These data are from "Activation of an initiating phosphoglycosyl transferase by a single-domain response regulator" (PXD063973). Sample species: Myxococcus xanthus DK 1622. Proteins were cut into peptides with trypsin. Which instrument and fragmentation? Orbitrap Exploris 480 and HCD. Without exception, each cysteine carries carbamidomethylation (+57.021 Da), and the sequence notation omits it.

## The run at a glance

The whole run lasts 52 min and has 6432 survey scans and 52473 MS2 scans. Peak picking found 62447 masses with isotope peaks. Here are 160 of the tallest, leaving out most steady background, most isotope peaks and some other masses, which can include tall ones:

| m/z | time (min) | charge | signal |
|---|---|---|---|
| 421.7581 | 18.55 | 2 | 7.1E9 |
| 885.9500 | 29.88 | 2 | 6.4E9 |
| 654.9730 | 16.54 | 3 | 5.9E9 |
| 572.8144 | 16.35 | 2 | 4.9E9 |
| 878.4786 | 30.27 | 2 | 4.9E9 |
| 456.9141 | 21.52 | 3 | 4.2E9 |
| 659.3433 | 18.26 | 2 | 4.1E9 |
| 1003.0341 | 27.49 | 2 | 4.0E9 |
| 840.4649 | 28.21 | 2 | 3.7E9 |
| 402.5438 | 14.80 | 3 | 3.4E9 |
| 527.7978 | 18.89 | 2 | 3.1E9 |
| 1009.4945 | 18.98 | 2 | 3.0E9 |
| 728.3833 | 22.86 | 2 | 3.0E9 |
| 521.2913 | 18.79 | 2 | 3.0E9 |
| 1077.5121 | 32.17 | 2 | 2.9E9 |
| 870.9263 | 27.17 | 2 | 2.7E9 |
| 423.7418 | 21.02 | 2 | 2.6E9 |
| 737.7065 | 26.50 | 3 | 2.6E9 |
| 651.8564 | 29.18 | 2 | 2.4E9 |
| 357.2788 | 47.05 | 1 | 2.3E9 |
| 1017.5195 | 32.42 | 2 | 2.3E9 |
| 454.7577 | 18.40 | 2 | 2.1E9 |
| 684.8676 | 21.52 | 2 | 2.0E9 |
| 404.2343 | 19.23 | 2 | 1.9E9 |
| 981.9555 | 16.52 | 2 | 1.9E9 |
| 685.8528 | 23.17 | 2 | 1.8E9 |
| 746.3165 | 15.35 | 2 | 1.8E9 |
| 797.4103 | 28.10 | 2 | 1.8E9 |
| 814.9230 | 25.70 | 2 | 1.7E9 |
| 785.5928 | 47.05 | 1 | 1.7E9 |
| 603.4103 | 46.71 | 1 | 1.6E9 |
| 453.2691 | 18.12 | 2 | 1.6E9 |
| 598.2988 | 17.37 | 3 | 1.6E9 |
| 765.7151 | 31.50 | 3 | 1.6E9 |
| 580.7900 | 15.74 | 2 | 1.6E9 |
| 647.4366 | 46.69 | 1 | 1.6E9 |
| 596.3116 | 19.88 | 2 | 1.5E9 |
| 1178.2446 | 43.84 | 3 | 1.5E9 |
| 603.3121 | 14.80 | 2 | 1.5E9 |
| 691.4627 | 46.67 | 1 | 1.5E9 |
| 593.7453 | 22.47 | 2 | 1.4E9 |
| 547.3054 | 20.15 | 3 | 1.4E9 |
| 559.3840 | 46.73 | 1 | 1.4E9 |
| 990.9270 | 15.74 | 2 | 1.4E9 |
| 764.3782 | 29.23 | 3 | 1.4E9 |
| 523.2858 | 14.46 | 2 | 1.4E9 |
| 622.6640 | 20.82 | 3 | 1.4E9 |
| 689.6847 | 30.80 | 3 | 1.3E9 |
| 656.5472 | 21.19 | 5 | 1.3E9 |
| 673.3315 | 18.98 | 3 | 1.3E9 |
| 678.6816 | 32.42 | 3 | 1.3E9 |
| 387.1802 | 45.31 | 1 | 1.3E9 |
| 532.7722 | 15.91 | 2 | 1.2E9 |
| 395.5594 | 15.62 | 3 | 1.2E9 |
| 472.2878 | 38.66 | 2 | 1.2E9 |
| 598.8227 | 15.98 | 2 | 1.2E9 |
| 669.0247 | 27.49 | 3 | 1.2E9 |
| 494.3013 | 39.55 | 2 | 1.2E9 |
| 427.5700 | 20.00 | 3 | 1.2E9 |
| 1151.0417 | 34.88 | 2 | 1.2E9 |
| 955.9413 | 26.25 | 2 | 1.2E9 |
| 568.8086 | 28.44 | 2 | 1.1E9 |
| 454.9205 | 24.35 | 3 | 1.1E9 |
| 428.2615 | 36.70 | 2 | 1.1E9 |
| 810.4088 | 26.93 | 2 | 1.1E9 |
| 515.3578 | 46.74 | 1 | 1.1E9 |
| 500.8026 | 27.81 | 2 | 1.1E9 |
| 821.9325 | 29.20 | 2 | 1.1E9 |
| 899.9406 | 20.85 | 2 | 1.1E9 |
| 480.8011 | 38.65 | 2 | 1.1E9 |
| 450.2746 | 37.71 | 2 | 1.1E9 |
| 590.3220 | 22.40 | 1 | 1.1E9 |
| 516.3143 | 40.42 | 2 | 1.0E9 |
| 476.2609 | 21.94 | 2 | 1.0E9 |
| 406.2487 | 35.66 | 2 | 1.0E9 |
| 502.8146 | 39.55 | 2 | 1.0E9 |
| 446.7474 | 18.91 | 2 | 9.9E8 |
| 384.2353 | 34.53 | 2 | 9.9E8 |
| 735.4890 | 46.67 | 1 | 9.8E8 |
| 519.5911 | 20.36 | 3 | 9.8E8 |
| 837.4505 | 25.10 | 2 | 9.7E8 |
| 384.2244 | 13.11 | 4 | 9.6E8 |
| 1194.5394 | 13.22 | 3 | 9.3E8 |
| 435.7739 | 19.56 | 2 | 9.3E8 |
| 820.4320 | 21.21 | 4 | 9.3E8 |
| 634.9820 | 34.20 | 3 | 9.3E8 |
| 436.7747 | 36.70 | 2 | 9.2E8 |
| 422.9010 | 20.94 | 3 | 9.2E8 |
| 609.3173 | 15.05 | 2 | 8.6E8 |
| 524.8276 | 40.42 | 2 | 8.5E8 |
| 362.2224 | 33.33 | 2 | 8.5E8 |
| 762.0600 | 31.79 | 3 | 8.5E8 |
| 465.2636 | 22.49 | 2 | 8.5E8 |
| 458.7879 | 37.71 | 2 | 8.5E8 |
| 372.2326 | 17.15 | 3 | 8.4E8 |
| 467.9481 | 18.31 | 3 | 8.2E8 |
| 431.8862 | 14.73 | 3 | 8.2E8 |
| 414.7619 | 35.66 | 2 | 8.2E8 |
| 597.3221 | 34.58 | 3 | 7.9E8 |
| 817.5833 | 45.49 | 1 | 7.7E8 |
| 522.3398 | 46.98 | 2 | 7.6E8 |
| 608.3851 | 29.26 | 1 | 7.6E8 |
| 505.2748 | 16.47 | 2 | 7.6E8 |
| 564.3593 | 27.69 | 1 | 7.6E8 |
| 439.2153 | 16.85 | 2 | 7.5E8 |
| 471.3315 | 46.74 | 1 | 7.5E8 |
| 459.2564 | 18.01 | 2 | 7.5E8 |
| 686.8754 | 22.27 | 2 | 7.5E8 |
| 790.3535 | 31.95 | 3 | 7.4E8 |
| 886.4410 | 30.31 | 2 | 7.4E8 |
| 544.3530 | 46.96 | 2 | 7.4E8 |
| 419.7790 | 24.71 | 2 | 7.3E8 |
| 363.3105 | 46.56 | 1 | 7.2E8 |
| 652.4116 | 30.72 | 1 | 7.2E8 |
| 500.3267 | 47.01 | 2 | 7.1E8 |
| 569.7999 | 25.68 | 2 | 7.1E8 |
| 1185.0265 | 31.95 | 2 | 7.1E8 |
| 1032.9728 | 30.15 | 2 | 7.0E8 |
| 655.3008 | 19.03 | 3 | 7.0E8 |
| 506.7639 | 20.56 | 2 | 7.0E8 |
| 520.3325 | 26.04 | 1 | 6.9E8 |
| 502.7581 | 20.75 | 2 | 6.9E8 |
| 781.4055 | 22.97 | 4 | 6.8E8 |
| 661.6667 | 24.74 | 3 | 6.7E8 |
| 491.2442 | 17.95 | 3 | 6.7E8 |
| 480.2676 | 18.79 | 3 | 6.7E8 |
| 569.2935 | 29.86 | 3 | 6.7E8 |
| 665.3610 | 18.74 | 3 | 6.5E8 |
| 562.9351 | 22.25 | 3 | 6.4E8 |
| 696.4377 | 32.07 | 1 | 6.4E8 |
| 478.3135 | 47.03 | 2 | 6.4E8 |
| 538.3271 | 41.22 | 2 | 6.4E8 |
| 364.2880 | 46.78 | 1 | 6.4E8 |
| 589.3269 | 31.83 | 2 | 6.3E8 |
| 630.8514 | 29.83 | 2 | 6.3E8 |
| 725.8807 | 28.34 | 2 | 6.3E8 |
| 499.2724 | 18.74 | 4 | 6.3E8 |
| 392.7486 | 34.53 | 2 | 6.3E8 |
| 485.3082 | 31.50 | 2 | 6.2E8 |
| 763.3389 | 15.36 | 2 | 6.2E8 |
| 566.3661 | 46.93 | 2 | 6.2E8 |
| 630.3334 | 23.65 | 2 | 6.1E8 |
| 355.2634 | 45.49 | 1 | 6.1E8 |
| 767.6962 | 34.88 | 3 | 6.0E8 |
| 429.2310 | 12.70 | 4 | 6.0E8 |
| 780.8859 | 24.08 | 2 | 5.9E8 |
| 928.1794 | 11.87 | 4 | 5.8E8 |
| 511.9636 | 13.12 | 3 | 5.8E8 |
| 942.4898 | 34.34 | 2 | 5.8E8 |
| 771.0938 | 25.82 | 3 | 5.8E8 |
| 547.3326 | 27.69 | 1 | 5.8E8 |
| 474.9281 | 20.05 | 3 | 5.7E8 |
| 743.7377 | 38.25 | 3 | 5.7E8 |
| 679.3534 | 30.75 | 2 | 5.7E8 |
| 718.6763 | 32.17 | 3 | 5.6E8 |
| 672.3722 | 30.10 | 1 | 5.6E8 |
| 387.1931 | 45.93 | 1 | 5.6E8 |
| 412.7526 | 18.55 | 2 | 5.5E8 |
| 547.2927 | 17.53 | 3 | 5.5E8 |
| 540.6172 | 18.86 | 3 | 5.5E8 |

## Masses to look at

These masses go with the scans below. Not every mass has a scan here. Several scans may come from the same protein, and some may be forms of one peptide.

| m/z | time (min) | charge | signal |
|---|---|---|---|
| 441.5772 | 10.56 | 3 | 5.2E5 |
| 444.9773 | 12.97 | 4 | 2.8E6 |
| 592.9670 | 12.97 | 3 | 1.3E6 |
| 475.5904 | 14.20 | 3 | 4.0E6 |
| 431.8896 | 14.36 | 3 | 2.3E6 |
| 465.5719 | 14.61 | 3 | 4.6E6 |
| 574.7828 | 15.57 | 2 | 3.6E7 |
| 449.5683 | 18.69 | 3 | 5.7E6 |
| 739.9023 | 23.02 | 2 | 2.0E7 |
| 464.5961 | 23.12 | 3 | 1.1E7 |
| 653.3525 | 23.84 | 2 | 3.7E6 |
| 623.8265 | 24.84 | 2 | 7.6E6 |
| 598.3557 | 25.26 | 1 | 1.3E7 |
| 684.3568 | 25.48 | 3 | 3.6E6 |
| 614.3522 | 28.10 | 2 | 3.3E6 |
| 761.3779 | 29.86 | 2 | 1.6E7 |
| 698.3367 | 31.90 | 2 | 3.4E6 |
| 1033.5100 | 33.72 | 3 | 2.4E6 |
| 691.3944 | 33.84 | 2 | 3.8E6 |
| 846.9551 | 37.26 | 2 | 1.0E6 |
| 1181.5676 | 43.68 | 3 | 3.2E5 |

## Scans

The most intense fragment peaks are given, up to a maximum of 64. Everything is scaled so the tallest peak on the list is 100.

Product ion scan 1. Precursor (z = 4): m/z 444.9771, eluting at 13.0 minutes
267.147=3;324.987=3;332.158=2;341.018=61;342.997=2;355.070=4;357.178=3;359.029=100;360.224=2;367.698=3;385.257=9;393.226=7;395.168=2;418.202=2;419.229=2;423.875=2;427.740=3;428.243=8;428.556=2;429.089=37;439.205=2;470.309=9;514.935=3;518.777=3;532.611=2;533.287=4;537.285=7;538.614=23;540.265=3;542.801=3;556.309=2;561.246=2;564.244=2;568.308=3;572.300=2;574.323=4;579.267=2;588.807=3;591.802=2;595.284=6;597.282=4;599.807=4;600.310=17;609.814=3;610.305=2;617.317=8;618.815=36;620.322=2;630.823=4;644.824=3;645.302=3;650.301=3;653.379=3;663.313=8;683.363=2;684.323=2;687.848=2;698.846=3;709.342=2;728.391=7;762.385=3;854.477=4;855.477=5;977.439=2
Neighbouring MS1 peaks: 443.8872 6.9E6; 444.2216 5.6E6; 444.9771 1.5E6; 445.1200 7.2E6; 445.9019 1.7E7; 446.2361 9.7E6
Putative peptide: YARPDATREEVEAAAK
Estimated probability: 90%
Close rivals: nothing close
From: ABC transporter, permease/ATP-binding protein (MXAN_4716, Q1D395)
Assigned peaks: y4 360.224, y14^3 514.935, y15^3 538.614, b10^2 595.284, b11^2 644.824, b12^2 709.342
Another precursor seems to contribute: AEHGPSASGM(ox)AFR (3+, m/z 445.20): y3 393.226, b4 395.168, y4 540.265, y5 597.282

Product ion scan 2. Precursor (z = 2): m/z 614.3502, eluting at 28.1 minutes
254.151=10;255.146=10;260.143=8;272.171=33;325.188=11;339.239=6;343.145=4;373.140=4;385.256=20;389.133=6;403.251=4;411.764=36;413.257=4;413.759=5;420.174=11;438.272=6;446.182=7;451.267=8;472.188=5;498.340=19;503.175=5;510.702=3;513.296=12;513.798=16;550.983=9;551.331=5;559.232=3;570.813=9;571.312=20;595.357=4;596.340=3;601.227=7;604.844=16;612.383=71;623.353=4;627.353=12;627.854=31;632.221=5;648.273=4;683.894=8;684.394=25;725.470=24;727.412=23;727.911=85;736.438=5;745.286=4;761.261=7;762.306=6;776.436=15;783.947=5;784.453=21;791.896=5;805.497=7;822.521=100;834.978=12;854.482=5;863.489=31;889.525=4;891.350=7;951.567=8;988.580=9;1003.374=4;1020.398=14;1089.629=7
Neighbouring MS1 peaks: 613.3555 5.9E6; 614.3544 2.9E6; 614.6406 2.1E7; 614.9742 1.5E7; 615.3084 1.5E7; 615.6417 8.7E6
Putative peptide: not identified
Part of the spectrum fits: MKCPMNEEPLNLIPR (3+, m/z 614.64): b2 260.143, y2 272.171, y3 385.256, b3 420.174, y4 498.340, y5 612.383, y6 725.470, b6 762.306, y7 822.521, b7 891.350, y8 951.567, b8 1020.398

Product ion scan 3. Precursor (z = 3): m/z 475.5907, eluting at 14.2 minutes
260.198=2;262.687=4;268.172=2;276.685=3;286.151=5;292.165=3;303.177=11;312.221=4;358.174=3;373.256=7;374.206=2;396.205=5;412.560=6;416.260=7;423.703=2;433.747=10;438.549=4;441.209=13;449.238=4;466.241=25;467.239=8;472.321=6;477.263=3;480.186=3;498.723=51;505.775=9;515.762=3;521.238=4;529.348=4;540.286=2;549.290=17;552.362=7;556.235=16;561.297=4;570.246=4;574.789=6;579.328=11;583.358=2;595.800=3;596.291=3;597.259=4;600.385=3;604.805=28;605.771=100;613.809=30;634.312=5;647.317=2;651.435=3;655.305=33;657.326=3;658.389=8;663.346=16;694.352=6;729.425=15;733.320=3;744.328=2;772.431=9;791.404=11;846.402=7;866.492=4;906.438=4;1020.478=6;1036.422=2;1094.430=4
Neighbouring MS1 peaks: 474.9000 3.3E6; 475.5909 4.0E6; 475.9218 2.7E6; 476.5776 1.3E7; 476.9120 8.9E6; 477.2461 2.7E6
Putative peptide: VVESGSHAELLQR
Estimated probability: 90%
Close rivals: nothing close
From: ABC transporter, permease/ATP-binding protein (MXAN_4716, Q1D395)
Assigned peaks: y2-NH3 286.151, y2 303.177, y3 416.260, y7^2 433.747, y8^2 477.263, y9^2 505.775, y4 529.348, y10-H2O^2 540.286, y10^2 549.290, y11-H2O^2 604.805, y11^2 613.809, y5 658.389, y12^2 663.346, y6 729.425, y7 866.492
Another precursor seems to contribute: KRPAVVGDQVVVR (3+, m/z 474.96): y3 373.256, b5 552.362, y5 600.385, b6 651.435, y7 772.431

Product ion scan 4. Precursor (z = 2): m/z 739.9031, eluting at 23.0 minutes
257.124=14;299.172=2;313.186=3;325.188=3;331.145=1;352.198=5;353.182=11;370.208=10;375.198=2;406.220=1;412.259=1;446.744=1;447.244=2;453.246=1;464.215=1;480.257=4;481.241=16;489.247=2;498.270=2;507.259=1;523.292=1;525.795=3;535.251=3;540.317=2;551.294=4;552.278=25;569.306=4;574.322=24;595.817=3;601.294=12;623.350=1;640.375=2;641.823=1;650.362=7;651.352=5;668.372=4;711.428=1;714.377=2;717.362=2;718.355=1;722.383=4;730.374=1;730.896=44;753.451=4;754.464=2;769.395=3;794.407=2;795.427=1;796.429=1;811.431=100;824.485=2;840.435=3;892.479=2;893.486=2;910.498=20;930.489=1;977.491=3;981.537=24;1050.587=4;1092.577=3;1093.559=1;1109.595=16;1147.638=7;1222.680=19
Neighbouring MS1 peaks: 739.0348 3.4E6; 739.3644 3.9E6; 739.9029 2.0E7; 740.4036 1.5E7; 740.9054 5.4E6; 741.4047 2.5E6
Putative peptide: QQLQAVPLPEEAR
Estimated probability: 99%
Close rivals: nothing close
From: Glyoxalase (MXAN_2224, Q1DA78)
Assigned peaks: b2 257.124, internal QAV 299.172, internal LQA 313.186, b3-H2O 352.198, b3-NH3 353.182, b3 370.208, y3 375.198, y7^2 406.220, internal LQAV 412.259, y8-H2O^2 446.744, y8-NH3^2 447.244, b4-H2O 480.257, b4-NH3 481.241, b4 498.270, b5-H2O 551.294, b5-NH3 552.278, b5 569.306, y5 601.294, a6 640.375, b6-H2O 650.362, b6-NH3 651.352, b6 668.372, y6 714.377, prec-H2O^2 730.896, y7-NH3 794.407, y7 811.431, y8 910.498, y9 981.537, y10-NH3 1092.577, y10 1109.595, y11 1222.680

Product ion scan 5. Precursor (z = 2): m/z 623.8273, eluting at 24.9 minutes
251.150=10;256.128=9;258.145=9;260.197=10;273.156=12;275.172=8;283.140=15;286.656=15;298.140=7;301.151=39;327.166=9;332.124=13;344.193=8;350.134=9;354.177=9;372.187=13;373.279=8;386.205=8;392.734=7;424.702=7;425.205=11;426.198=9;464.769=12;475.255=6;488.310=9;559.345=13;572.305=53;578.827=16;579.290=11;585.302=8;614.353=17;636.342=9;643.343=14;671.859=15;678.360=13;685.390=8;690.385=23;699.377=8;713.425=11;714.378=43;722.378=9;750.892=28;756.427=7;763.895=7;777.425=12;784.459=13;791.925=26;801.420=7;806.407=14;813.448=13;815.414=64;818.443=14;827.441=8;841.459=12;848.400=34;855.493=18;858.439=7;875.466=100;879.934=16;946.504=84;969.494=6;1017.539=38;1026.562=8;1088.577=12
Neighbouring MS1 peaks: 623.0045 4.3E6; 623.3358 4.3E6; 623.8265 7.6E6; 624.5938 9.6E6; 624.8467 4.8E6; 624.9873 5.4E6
Putative peptide: ASAAAGQMADLLK
Estimated probability: 99%
Close rivals: nothing close
From: UDP-3-O-acylglucosamine N-acyltransferase (lpxD, Q1D385)
Assigned peaks: y2 260.197, a4 273.156, b4-H2O 283.140, b4 301.151, a5 344.193, b5-H2O 354.177, b5 372.187, y3 373.279, y4 488.310, y5 559.345, y6 690.385, y7-NH3 801.420, y7 818.443, y8-NH3 858.439, y8 875.466, y9 946.504, y10 1017.539, y11 1088.577
Another precursor seems to contribute: VTKADVVAALEGGEKNVVAAPAEQK (4+, m/z 624.34): y2 275.172, y5 572.305, b6 614.353, y6 643.343, y7 714.378, b8 784.459, y8 813.448, b9 855.493, y10 1026.562

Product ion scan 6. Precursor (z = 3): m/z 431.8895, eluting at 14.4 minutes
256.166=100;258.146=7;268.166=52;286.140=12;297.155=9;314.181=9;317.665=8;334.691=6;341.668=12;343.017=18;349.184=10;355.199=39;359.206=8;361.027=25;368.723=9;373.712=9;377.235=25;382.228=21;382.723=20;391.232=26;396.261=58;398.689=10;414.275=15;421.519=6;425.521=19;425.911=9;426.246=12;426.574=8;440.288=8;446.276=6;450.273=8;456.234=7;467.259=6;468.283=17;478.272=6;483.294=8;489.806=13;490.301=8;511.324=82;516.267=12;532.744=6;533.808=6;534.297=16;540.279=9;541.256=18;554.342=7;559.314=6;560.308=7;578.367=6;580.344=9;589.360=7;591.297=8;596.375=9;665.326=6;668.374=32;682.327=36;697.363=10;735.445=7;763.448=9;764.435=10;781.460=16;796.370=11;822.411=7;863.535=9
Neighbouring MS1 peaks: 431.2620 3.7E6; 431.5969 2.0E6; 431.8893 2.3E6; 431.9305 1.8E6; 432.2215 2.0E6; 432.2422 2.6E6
Putative peptide: VIDGLNPEHSGR
Estimated probability: 90%
Close rivals: nothing close
From: CsgA protein (csgA, Q1DCS2)
Assigned peaks: y6^2 341.668, y7^2 398.689, y4 456.234, y10-NH3^2 532.744, y10^2 541.256, y6 682.327, y7 796.370

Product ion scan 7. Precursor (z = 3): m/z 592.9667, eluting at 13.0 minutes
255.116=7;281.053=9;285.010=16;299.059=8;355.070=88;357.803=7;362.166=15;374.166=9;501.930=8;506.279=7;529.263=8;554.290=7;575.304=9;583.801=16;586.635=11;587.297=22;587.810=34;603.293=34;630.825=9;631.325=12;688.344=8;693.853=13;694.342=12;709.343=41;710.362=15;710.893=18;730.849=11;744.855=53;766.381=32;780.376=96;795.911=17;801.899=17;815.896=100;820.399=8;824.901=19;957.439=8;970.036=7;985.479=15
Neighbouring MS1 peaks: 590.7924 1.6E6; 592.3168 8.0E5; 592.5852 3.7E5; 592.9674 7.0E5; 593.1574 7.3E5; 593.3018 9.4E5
Putative peptide: YARPDATREEVEAAAK
Estimated probability: 90%
Close rivals: nothing close
From: ABC transporter, permease/ATP-binding protein (MXAN_4716, Q1D395)
Assigned peaks: prec-NH3^3 587.297, y11^2 587.810, b5 603.293, y13^2 693.853, b12^2 709.343, b13^2 744.855, b14^2 780.376, b15^2 815.896, y9-NH3 985.479

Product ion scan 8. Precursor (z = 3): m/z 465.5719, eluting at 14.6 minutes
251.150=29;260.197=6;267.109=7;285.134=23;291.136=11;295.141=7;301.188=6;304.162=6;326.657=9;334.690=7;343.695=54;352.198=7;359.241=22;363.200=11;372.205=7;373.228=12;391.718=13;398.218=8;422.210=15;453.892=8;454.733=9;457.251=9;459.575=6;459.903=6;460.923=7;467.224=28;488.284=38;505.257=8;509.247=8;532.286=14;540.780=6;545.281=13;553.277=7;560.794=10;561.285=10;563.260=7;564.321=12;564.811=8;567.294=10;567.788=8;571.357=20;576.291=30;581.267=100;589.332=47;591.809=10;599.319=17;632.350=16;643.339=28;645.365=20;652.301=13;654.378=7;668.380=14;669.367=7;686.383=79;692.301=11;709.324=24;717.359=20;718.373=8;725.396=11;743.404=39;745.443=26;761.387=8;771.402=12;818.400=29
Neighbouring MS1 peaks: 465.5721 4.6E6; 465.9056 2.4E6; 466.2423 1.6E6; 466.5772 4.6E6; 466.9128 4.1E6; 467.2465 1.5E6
Putative peptide: HLTDNAGPTEALR
Estimated probability: 99%
Close rivals: nothing close
From: histidine kinase (MXAN_3290, Q1D784)
Assigned peaks: b2 251.150, b5^2 291.136, b6^2 326.657, y6-H2O^2 334.690, y6^2 343.695, b3 352.198, y3 359.241, y7-H2O^2 363.200, y7^2 372.205, prec-NH3^3 459.903, b4 467.224, y4 488.284, b5-H2O 563.260, b5 581.267, y5 589.332, b6 652.301, y6-H2O 668.380, y6 686.383, b7-NH3 692.301, b7 709.324, y7-H2O 725.396, y7 743.404

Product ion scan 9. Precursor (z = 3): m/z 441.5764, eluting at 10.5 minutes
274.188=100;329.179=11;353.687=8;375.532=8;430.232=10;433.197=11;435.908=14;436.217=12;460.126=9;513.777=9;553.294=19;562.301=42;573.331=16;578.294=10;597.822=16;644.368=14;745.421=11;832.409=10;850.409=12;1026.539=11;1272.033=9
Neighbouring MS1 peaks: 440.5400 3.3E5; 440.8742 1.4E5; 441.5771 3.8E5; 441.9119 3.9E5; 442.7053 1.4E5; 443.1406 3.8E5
Putative peptide: KAPSGHTALADVR
Estimated probability: 99%
Close rivals: nothing close
From: Oligoribonuclease (orn, Q1CWF9)
Assigned peaks: y2 274.188, prec-NH3^3 435.908, y10^2 513.777, y11-H2O^2 553.294, y11^2 562.301, y5 573.331, b6 578.294, y12^2 597.822, y6 644.368, y7 745.421, y10 1026.539

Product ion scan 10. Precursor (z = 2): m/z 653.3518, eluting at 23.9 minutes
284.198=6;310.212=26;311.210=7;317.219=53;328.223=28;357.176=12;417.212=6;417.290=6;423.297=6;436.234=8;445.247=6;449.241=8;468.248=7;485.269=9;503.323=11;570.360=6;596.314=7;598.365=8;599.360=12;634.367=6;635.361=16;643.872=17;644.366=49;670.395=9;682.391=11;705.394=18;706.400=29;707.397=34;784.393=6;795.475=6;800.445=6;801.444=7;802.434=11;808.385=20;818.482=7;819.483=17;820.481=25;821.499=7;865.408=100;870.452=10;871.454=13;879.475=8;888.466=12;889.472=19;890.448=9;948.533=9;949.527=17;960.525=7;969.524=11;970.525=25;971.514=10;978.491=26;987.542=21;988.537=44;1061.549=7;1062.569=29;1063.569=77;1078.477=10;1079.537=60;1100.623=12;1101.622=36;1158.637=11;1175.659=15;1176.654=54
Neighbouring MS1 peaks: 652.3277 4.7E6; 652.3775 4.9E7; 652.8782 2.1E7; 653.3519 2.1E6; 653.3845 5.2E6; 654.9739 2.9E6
Putative peptide: LITIGGGTSEVMK
Estimated probability: 90%
Close rivals: nothing close
From: Acyl-CoA dehydrogenase (MXAN_2969, Q1D845)
Assigned peaks: b3-H2O 310.212, b3 328.223, b4-H2O 423.297, b9 800.445, y8 808.385, y9 865.408, y10 978.491, y11 1079.537
Another precursor seems to contribute: KLNEIAMSVIGK (2+, m/z 651.88): y3 317.219, b4 485.269, y7 705.394, y8 818.482

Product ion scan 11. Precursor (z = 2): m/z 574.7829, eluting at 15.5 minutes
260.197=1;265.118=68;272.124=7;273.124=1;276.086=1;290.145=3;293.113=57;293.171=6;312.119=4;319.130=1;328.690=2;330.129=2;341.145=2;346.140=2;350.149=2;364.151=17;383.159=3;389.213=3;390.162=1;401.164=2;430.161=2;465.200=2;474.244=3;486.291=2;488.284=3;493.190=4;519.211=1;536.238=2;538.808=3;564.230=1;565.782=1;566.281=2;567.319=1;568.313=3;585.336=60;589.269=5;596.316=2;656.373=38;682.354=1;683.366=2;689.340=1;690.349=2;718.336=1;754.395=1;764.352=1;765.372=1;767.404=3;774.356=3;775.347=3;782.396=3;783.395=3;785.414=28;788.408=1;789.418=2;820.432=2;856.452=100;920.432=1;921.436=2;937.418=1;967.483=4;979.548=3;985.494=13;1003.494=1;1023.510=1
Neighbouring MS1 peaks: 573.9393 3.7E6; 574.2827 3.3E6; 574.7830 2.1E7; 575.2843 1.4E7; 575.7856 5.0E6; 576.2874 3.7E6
Putative peptide: YEAEAPVVDR
Estimated probability: 99%
Close rivals: nothing close
From: Glyoxalase (MXAN_2224, Q1DA78)
Assigned peaks: a2 265.118, internal AEA 272.124, y2 290.145, b2 293.113, y5^2 293.171, internal EAE-H2O 312.119, y6^2 328.690, internal EAE 330.129, b3-H2O 346.140, b3 364.151, y3 389.213, internal EAEA 401.164, a4 465.200, y4 488.284, b4 493.190, a5 536.238, b5 564.230, prec-H2O^2 565.782, prec-H2O^2 M+1 566.281, y5-NH3 568.313, y5 585.336, y6 656.373, y7-H2O 767.404, y7 785.414, y8 856.452, y9-H2O 967.483, y9 985.494
Another precursor seems to contribute: EGRPGVWYGQNGEGGR (3+, m/z 573.61): y6 589.269, b6 596.316, b7 782.396, y9 937.418

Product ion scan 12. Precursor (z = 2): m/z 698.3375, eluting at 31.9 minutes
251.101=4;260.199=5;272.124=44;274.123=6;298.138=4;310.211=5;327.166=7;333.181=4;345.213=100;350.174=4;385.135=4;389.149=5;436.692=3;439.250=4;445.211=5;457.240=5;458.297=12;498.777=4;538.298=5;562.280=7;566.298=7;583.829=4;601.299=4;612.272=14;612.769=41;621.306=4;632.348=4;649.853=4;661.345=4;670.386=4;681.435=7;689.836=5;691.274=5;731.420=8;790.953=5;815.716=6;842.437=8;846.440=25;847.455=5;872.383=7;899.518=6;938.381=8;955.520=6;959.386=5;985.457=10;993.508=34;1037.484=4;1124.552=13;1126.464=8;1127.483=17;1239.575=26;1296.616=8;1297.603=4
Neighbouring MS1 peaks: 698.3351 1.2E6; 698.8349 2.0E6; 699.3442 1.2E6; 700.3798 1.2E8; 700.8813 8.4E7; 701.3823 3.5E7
Putative peptide: GVDMFDCIIPTK
Estimated probability: 99%
Close rivals: nothing close
From: Queuine tRNA-ribosyltransferase (tgt, Q1D3M0)
Assigned peaks: b3 272.124, internal CI 274.123, y3 345.213, internal DCI 389.149, y4 458.297, y7 846.440, b8 938.381, y8 993.508, y9 1124.552, y10 1239.575

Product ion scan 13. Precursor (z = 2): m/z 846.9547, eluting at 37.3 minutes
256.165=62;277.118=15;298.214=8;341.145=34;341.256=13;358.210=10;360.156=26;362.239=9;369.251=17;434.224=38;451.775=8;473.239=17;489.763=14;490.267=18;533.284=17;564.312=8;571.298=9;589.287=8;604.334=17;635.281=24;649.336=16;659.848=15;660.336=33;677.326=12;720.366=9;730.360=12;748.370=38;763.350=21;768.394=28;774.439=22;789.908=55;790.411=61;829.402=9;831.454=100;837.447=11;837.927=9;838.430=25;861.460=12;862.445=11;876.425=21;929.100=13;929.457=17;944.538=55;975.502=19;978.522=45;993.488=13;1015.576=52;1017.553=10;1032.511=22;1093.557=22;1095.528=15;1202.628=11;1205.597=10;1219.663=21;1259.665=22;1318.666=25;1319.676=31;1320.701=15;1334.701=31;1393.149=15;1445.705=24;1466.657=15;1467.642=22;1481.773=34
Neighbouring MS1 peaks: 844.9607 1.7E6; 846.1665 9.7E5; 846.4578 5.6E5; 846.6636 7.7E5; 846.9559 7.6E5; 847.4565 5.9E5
Putative peptide: LPFDGFAIGGLAVGETK as its M+1 isotope
Estimated probability: 99%
Close rivals: nothing close
From: Queuine tRNA-ribosyltransferase (tgt, Q1D3M0)
Assigned peaks: b3 358.210, internal PFD 360.156, y4 434.224, b4 473.239, y5 533.284, y6 604.334, internal PFDGFA 635.281, a6 649.336, b6 677.326, a7 720.366, b7-H2O 730.360, b7 748.370, y8 774.439, y16^2 789.908, y16^2 M+1 790.411, y9 831.454, prec-H2O^2 837.447, prec-NH3^2 837.927, prec-NH3^2 M+1 838.430, b8 861.460, y10 944.538, b10 975.502, y11 1015.576, y13-NH3 1202.628, y13 1219.663, y14 1334.701, y15 1481.773

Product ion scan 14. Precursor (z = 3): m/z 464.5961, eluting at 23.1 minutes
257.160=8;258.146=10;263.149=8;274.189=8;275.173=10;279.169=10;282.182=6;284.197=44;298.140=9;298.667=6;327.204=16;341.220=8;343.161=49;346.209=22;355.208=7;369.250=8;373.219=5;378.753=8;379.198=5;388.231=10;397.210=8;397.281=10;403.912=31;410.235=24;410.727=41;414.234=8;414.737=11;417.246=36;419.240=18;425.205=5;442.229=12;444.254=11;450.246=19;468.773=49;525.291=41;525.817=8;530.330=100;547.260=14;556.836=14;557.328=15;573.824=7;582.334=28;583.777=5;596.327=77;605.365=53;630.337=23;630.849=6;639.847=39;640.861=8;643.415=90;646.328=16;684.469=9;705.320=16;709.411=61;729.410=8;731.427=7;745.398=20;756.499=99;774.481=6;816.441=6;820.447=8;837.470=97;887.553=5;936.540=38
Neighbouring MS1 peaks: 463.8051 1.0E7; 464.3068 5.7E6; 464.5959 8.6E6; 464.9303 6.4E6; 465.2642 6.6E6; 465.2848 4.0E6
Putative peptide: LDNLVQIAHNVR
Estimated probability: 99%
Close rivals: nothing close
From: UDP-3-O-acylglucosamine N-acyltransferase (lpxD, Q1D385)
Assigned peaks: y2-NH3 257.160, y4^2 263.149, y2 274.189, y5^2 298.667, internal NLV 327.204, internal LVQ 341.220, b3 343.161, y6^2 355.208, y3 388.231, y7-NH3^2 410.727, y7^2 419.240, internal DNLV 442.229, internal QIAH 450.246, y8^2 468.773, y4 525.291, y10-NH3^2 573.824, y10^2 582.334, y5 596.327, y11-H2O^2 630.849, y11^2 639.847, y6 709.411, y7-NH3 820.447, y7 837.470, y8 936.540
Another precursor seems to contribute: AVILLAAQK (2+, m/z 463.81): y2 275.173, b3 284.197, y3 346.209, b4 397.281, y4 417.246, y5 530.330, y6 643.415, y7 756.499

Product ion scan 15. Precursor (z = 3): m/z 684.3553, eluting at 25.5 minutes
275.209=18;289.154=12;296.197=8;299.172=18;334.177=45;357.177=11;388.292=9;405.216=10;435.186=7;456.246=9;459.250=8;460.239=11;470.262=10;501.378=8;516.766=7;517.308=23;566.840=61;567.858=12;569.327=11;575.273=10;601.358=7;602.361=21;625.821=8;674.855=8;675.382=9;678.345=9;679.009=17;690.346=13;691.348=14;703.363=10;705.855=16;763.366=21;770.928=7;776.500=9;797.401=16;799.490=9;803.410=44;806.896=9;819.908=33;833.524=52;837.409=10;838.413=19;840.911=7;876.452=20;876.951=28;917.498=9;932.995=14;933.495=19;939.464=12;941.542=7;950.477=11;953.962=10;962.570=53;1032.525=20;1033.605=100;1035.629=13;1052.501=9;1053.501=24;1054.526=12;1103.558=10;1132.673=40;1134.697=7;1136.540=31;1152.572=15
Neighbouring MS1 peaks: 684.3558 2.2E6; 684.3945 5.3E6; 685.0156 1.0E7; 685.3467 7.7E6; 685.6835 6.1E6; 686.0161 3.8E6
Putative peptide: GQLLLDGVDADRYTATSVR as its M+1 isotope
Estimated probability: 90%
Close rivals: nothing close
From: ABC transporter, permease/ATP-binding protein (MXAN_4716, Q1D395)
Assigned peaks: b3 299.172, prec-NH3^3 678.345, y13^2 705.855, y14^2 763.366, y15^2 819.908, y16^2 876.452, y16^2 M+1 876.951, y17^2 932.995, y17^2 M+1 933.495

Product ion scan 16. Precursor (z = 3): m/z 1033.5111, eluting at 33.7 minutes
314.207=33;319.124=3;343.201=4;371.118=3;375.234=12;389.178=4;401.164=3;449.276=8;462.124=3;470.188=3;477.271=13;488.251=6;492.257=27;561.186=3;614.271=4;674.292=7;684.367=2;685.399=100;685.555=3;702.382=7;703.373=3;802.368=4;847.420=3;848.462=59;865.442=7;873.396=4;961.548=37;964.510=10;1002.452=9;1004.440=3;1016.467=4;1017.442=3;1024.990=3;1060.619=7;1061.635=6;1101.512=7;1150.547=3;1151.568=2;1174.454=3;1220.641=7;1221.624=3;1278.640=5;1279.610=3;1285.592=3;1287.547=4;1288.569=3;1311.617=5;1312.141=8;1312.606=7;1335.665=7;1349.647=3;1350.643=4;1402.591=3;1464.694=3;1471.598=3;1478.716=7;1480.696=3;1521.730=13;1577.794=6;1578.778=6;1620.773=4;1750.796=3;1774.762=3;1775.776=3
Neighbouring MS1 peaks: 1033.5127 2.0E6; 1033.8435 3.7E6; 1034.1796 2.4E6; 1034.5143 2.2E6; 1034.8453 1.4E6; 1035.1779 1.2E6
Putative peptide: TVLYPGAYVGEQAEVGEDCVLYPNVTVR
Estimated probability: 99%
Close rivals: nothing close
From: UDP-3-O-acylglucosamine N-acyltransferase (lpxD, Q1D385)
Assigned peaks: b3 314.207, y6^2 343.201, y3 375.234, internal YPGA 389.178, internal VGED 401.164, a4 449.276, internal GEDC 462.124, b4 477.271, internal LYPN 488.251, b7-H2O 684.367, y6 685.399, b7 702.382, b8-H2O 847.420, y7 848.462, b8 865.442, y8 961.548, b9 964.510, y9 1060.619, y10 1220.641, b12 1278.640, y24^2 1311.617, y11 1335.665, b13 1349.647, b13 M+1 1350.643, y12 1464.694, b14 1478.716, y13 1521.730, b15 1577.794, y14 1620.773

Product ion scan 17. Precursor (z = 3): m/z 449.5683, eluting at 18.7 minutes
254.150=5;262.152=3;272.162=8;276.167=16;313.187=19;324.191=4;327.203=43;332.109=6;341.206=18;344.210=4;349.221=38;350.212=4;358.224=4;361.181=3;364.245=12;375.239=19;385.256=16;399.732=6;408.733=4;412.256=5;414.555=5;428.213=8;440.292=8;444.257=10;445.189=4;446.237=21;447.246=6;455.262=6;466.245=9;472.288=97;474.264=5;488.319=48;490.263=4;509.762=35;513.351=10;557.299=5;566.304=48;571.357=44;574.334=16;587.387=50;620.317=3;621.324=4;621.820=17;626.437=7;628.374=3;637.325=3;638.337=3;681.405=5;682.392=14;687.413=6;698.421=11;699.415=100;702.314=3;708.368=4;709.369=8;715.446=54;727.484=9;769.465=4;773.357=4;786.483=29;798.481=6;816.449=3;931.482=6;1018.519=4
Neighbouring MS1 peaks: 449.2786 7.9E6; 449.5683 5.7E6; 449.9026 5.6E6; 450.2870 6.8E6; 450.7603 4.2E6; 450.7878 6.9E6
Putative peptide: SQLSDELKAAER
Estimated probability: 99%
Close rivals: nothing close
From: Glyoxalase (MXAN_2224, Q1DA78)
Assigned peaks: y6^2 344.210, y7-H2O^2 399.732, y7^2 408.733, y4 446.237, y8^2 466.245, y9^2 509.762, y5-NH3 557.299, y10^2 566.304, y5 574.334, y11-H2O^2 621.324, y11-NH3^2 621.820, y6 687.413, b7 773.357, y7 816.449, y8 931.482, y9 1018.519
Another precursor seems to contribute: LAQVLVTR (2+, m/z 450.29): y2 276.167, b3 313.187, b4 412.256, y4 488.319, y5 587.387, y6 715.446, y7 786.483

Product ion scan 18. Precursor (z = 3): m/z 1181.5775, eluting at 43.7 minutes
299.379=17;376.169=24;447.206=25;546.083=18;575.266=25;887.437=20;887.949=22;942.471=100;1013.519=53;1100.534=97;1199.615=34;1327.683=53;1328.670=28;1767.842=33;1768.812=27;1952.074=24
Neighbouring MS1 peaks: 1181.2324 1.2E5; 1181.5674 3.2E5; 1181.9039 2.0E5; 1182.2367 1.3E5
Putative peptide: MESASVLGEGSTFQMVLPMFAGAVSAPEMAQAAPK as its M+2 isotope
Estimated probability: 60%
Close rivals: nothing close
From: histidine kinase (MXAN_3290, Q1D784), if the peptide is right
Assigned peaks: internal PMF 376.169, internal PMFA 447.206, internal PMFAGA 575.266, y18^2 887.437, y9 942.471, y10 1013.519, y11 1100.534, y12 1199.615, y14 1327.683, b17 1767.842

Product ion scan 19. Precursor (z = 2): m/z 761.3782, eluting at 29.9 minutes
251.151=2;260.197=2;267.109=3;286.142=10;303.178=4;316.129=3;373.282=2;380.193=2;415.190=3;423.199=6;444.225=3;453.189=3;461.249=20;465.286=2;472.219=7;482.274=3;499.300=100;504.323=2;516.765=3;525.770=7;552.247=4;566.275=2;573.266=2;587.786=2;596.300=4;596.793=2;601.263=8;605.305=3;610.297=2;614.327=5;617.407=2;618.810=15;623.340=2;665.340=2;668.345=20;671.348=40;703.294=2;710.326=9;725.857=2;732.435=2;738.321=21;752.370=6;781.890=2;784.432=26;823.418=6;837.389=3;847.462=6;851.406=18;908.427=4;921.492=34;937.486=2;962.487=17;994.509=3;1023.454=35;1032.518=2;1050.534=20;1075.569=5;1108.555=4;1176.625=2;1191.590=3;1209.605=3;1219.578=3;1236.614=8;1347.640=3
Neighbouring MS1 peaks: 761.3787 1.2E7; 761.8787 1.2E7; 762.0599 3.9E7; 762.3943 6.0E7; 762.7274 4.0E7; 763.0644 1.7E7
Putative peptide: unknown

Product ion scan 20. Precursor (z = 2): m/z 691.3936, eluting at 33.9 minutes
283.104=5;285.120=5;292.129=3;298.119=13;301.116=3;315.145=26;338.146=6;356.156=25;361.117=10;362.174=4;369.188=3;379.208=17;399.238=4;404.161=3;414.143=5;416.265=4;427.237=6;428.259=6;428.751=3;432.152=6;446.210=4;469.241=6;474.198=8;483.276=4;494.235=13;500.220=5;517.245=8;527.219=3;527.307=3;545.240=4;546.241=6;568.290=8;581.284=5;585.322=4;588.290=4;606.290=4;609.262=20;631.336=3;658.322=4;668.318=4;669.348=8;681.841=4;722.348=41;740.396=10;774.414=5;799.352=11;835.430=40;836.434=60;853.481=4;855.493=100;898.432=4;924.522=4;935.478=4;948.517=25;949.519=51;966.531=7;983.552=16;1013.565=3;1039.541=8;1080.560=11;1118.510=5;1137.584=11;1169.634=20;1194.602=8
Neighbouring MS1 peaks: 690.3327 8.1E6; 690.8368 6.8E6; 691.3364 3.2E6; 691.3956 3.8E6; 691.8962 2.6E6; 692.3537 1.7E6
Putative peptide: VIWQPEEVLLR
Estimated probability: 90%
Close rivals: nothing close
From: Oligoribonuclease (orn, Q1CWF9)
Assigned peaks: b3 399.238, y8-H2O^2 483.276, y9^2 585.322, y7 855.493, y8-NH3 966.531, y8 983.552, y9 1169.634

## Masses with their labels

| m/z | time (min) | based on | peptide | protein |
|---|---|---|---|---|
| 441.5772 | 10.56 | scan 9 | KAPSGHTALADVR | orn |
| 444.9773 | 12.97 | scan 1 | YARPDATREEVEAAAK | ABC transporter, permease/ATP-binding protein (Q1D395) |
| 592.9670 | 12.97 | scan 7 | YARPDATREEVEAAAK | ABC transporter, permease/ATP-binding protein (Q1D395) |
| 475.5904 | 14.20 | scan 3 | VVESGSHAELLQR | ABC transporter, permease/ATP-binding protein (Q1D395) |
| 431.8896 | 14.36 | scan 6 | VIDGLNPEHSGR | csgA |
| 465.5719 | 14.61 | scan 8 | HLTDNAGPTEALR | histidine kinase (Q1D784) |
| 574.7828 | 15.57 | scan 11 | YEAEAPVVDR | Glyoxalase (Q1DA78) |
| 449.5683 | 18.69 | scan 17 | SQLSDELKAAER | Glyoxalase (Q1DA78) |
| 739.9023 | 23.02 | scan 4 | QQLQAVPLPEEAR | Glyoxalase (Q1DA78) |
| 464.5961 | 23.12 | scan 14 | LDNLVQIAHNVR | lpxD |
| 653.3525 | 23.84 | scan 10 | LITIGGGTSEVMK | Acyl-CoA dehydrogenase (Q1D845) |
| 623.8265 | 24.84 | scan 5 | ASAAAGQMADLLK | lpxD |
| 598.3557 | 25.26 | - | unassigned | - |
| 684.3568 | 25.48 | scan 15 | GQLLLDGVDADRYTATSVR as its M+1 isotope | ABC transporter, permease/ATP-binding protein (Q1D395) |
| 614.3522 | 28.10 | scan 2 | unassigned | - |
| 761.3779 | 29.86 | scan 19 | unassigned | - |
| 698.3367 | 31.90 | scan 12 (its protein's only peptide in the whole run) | GVDMFDCIIPTK | tgt (rests on one peptide) |
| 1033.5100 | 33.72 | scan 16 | TVLYPGAYVGEQAEVGEDCVLYPNVTVR | lpxD |
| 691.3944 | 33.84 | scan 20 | VIWQPEEVLLR | orn |
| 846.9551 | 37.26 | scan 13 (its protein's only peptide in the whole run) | LPFDGFAIGGLAVGETK as its M+1 isotope | tgt (rests on one peptide) |
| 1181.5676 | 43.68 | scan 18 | MESASVLGEGSTFQMVLPMFAGAVSAPEMAQAAPK as its M+2 isotope (uncertain) | histidine kinase (Q1D784), if the peptide is right |

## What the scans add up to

- Scans 1, 3, 7 and 15: 3 peptides of ABC transporter, permease/ATP-binding protein (MXAN_4716, Q1D395). These scans cover residues 404-422, 445-460 and 561-573 of its 594 residues.
- Scans 4, 11 and 17: 3 peptides of Glyoxalase (MXAN_2224, Q1DA78). These scans cover residues 197-206 and 231-255 of its 280 residues.
- Scans 5, 14 and 16: 3 peptides of UDP-3-O-acylglucosamine N-acyltransferase (lpxD, Q1D385). These scans cover residues 133-160, 235-246 and 319-331 of its 349 residues.
- Scans 9 and 20: 2 peptides of Oligoribonuclease (orn, Q1CWF9). These scans cover residues 46-56 and 152-164 of its 183 residues.
- Scans 12 and 13: 2 peptides of Queuine tRNA-ribosyltransferase (tgt, Q1D3M0). These scans cover residues 208-224 and 262-273 of its 389 residues.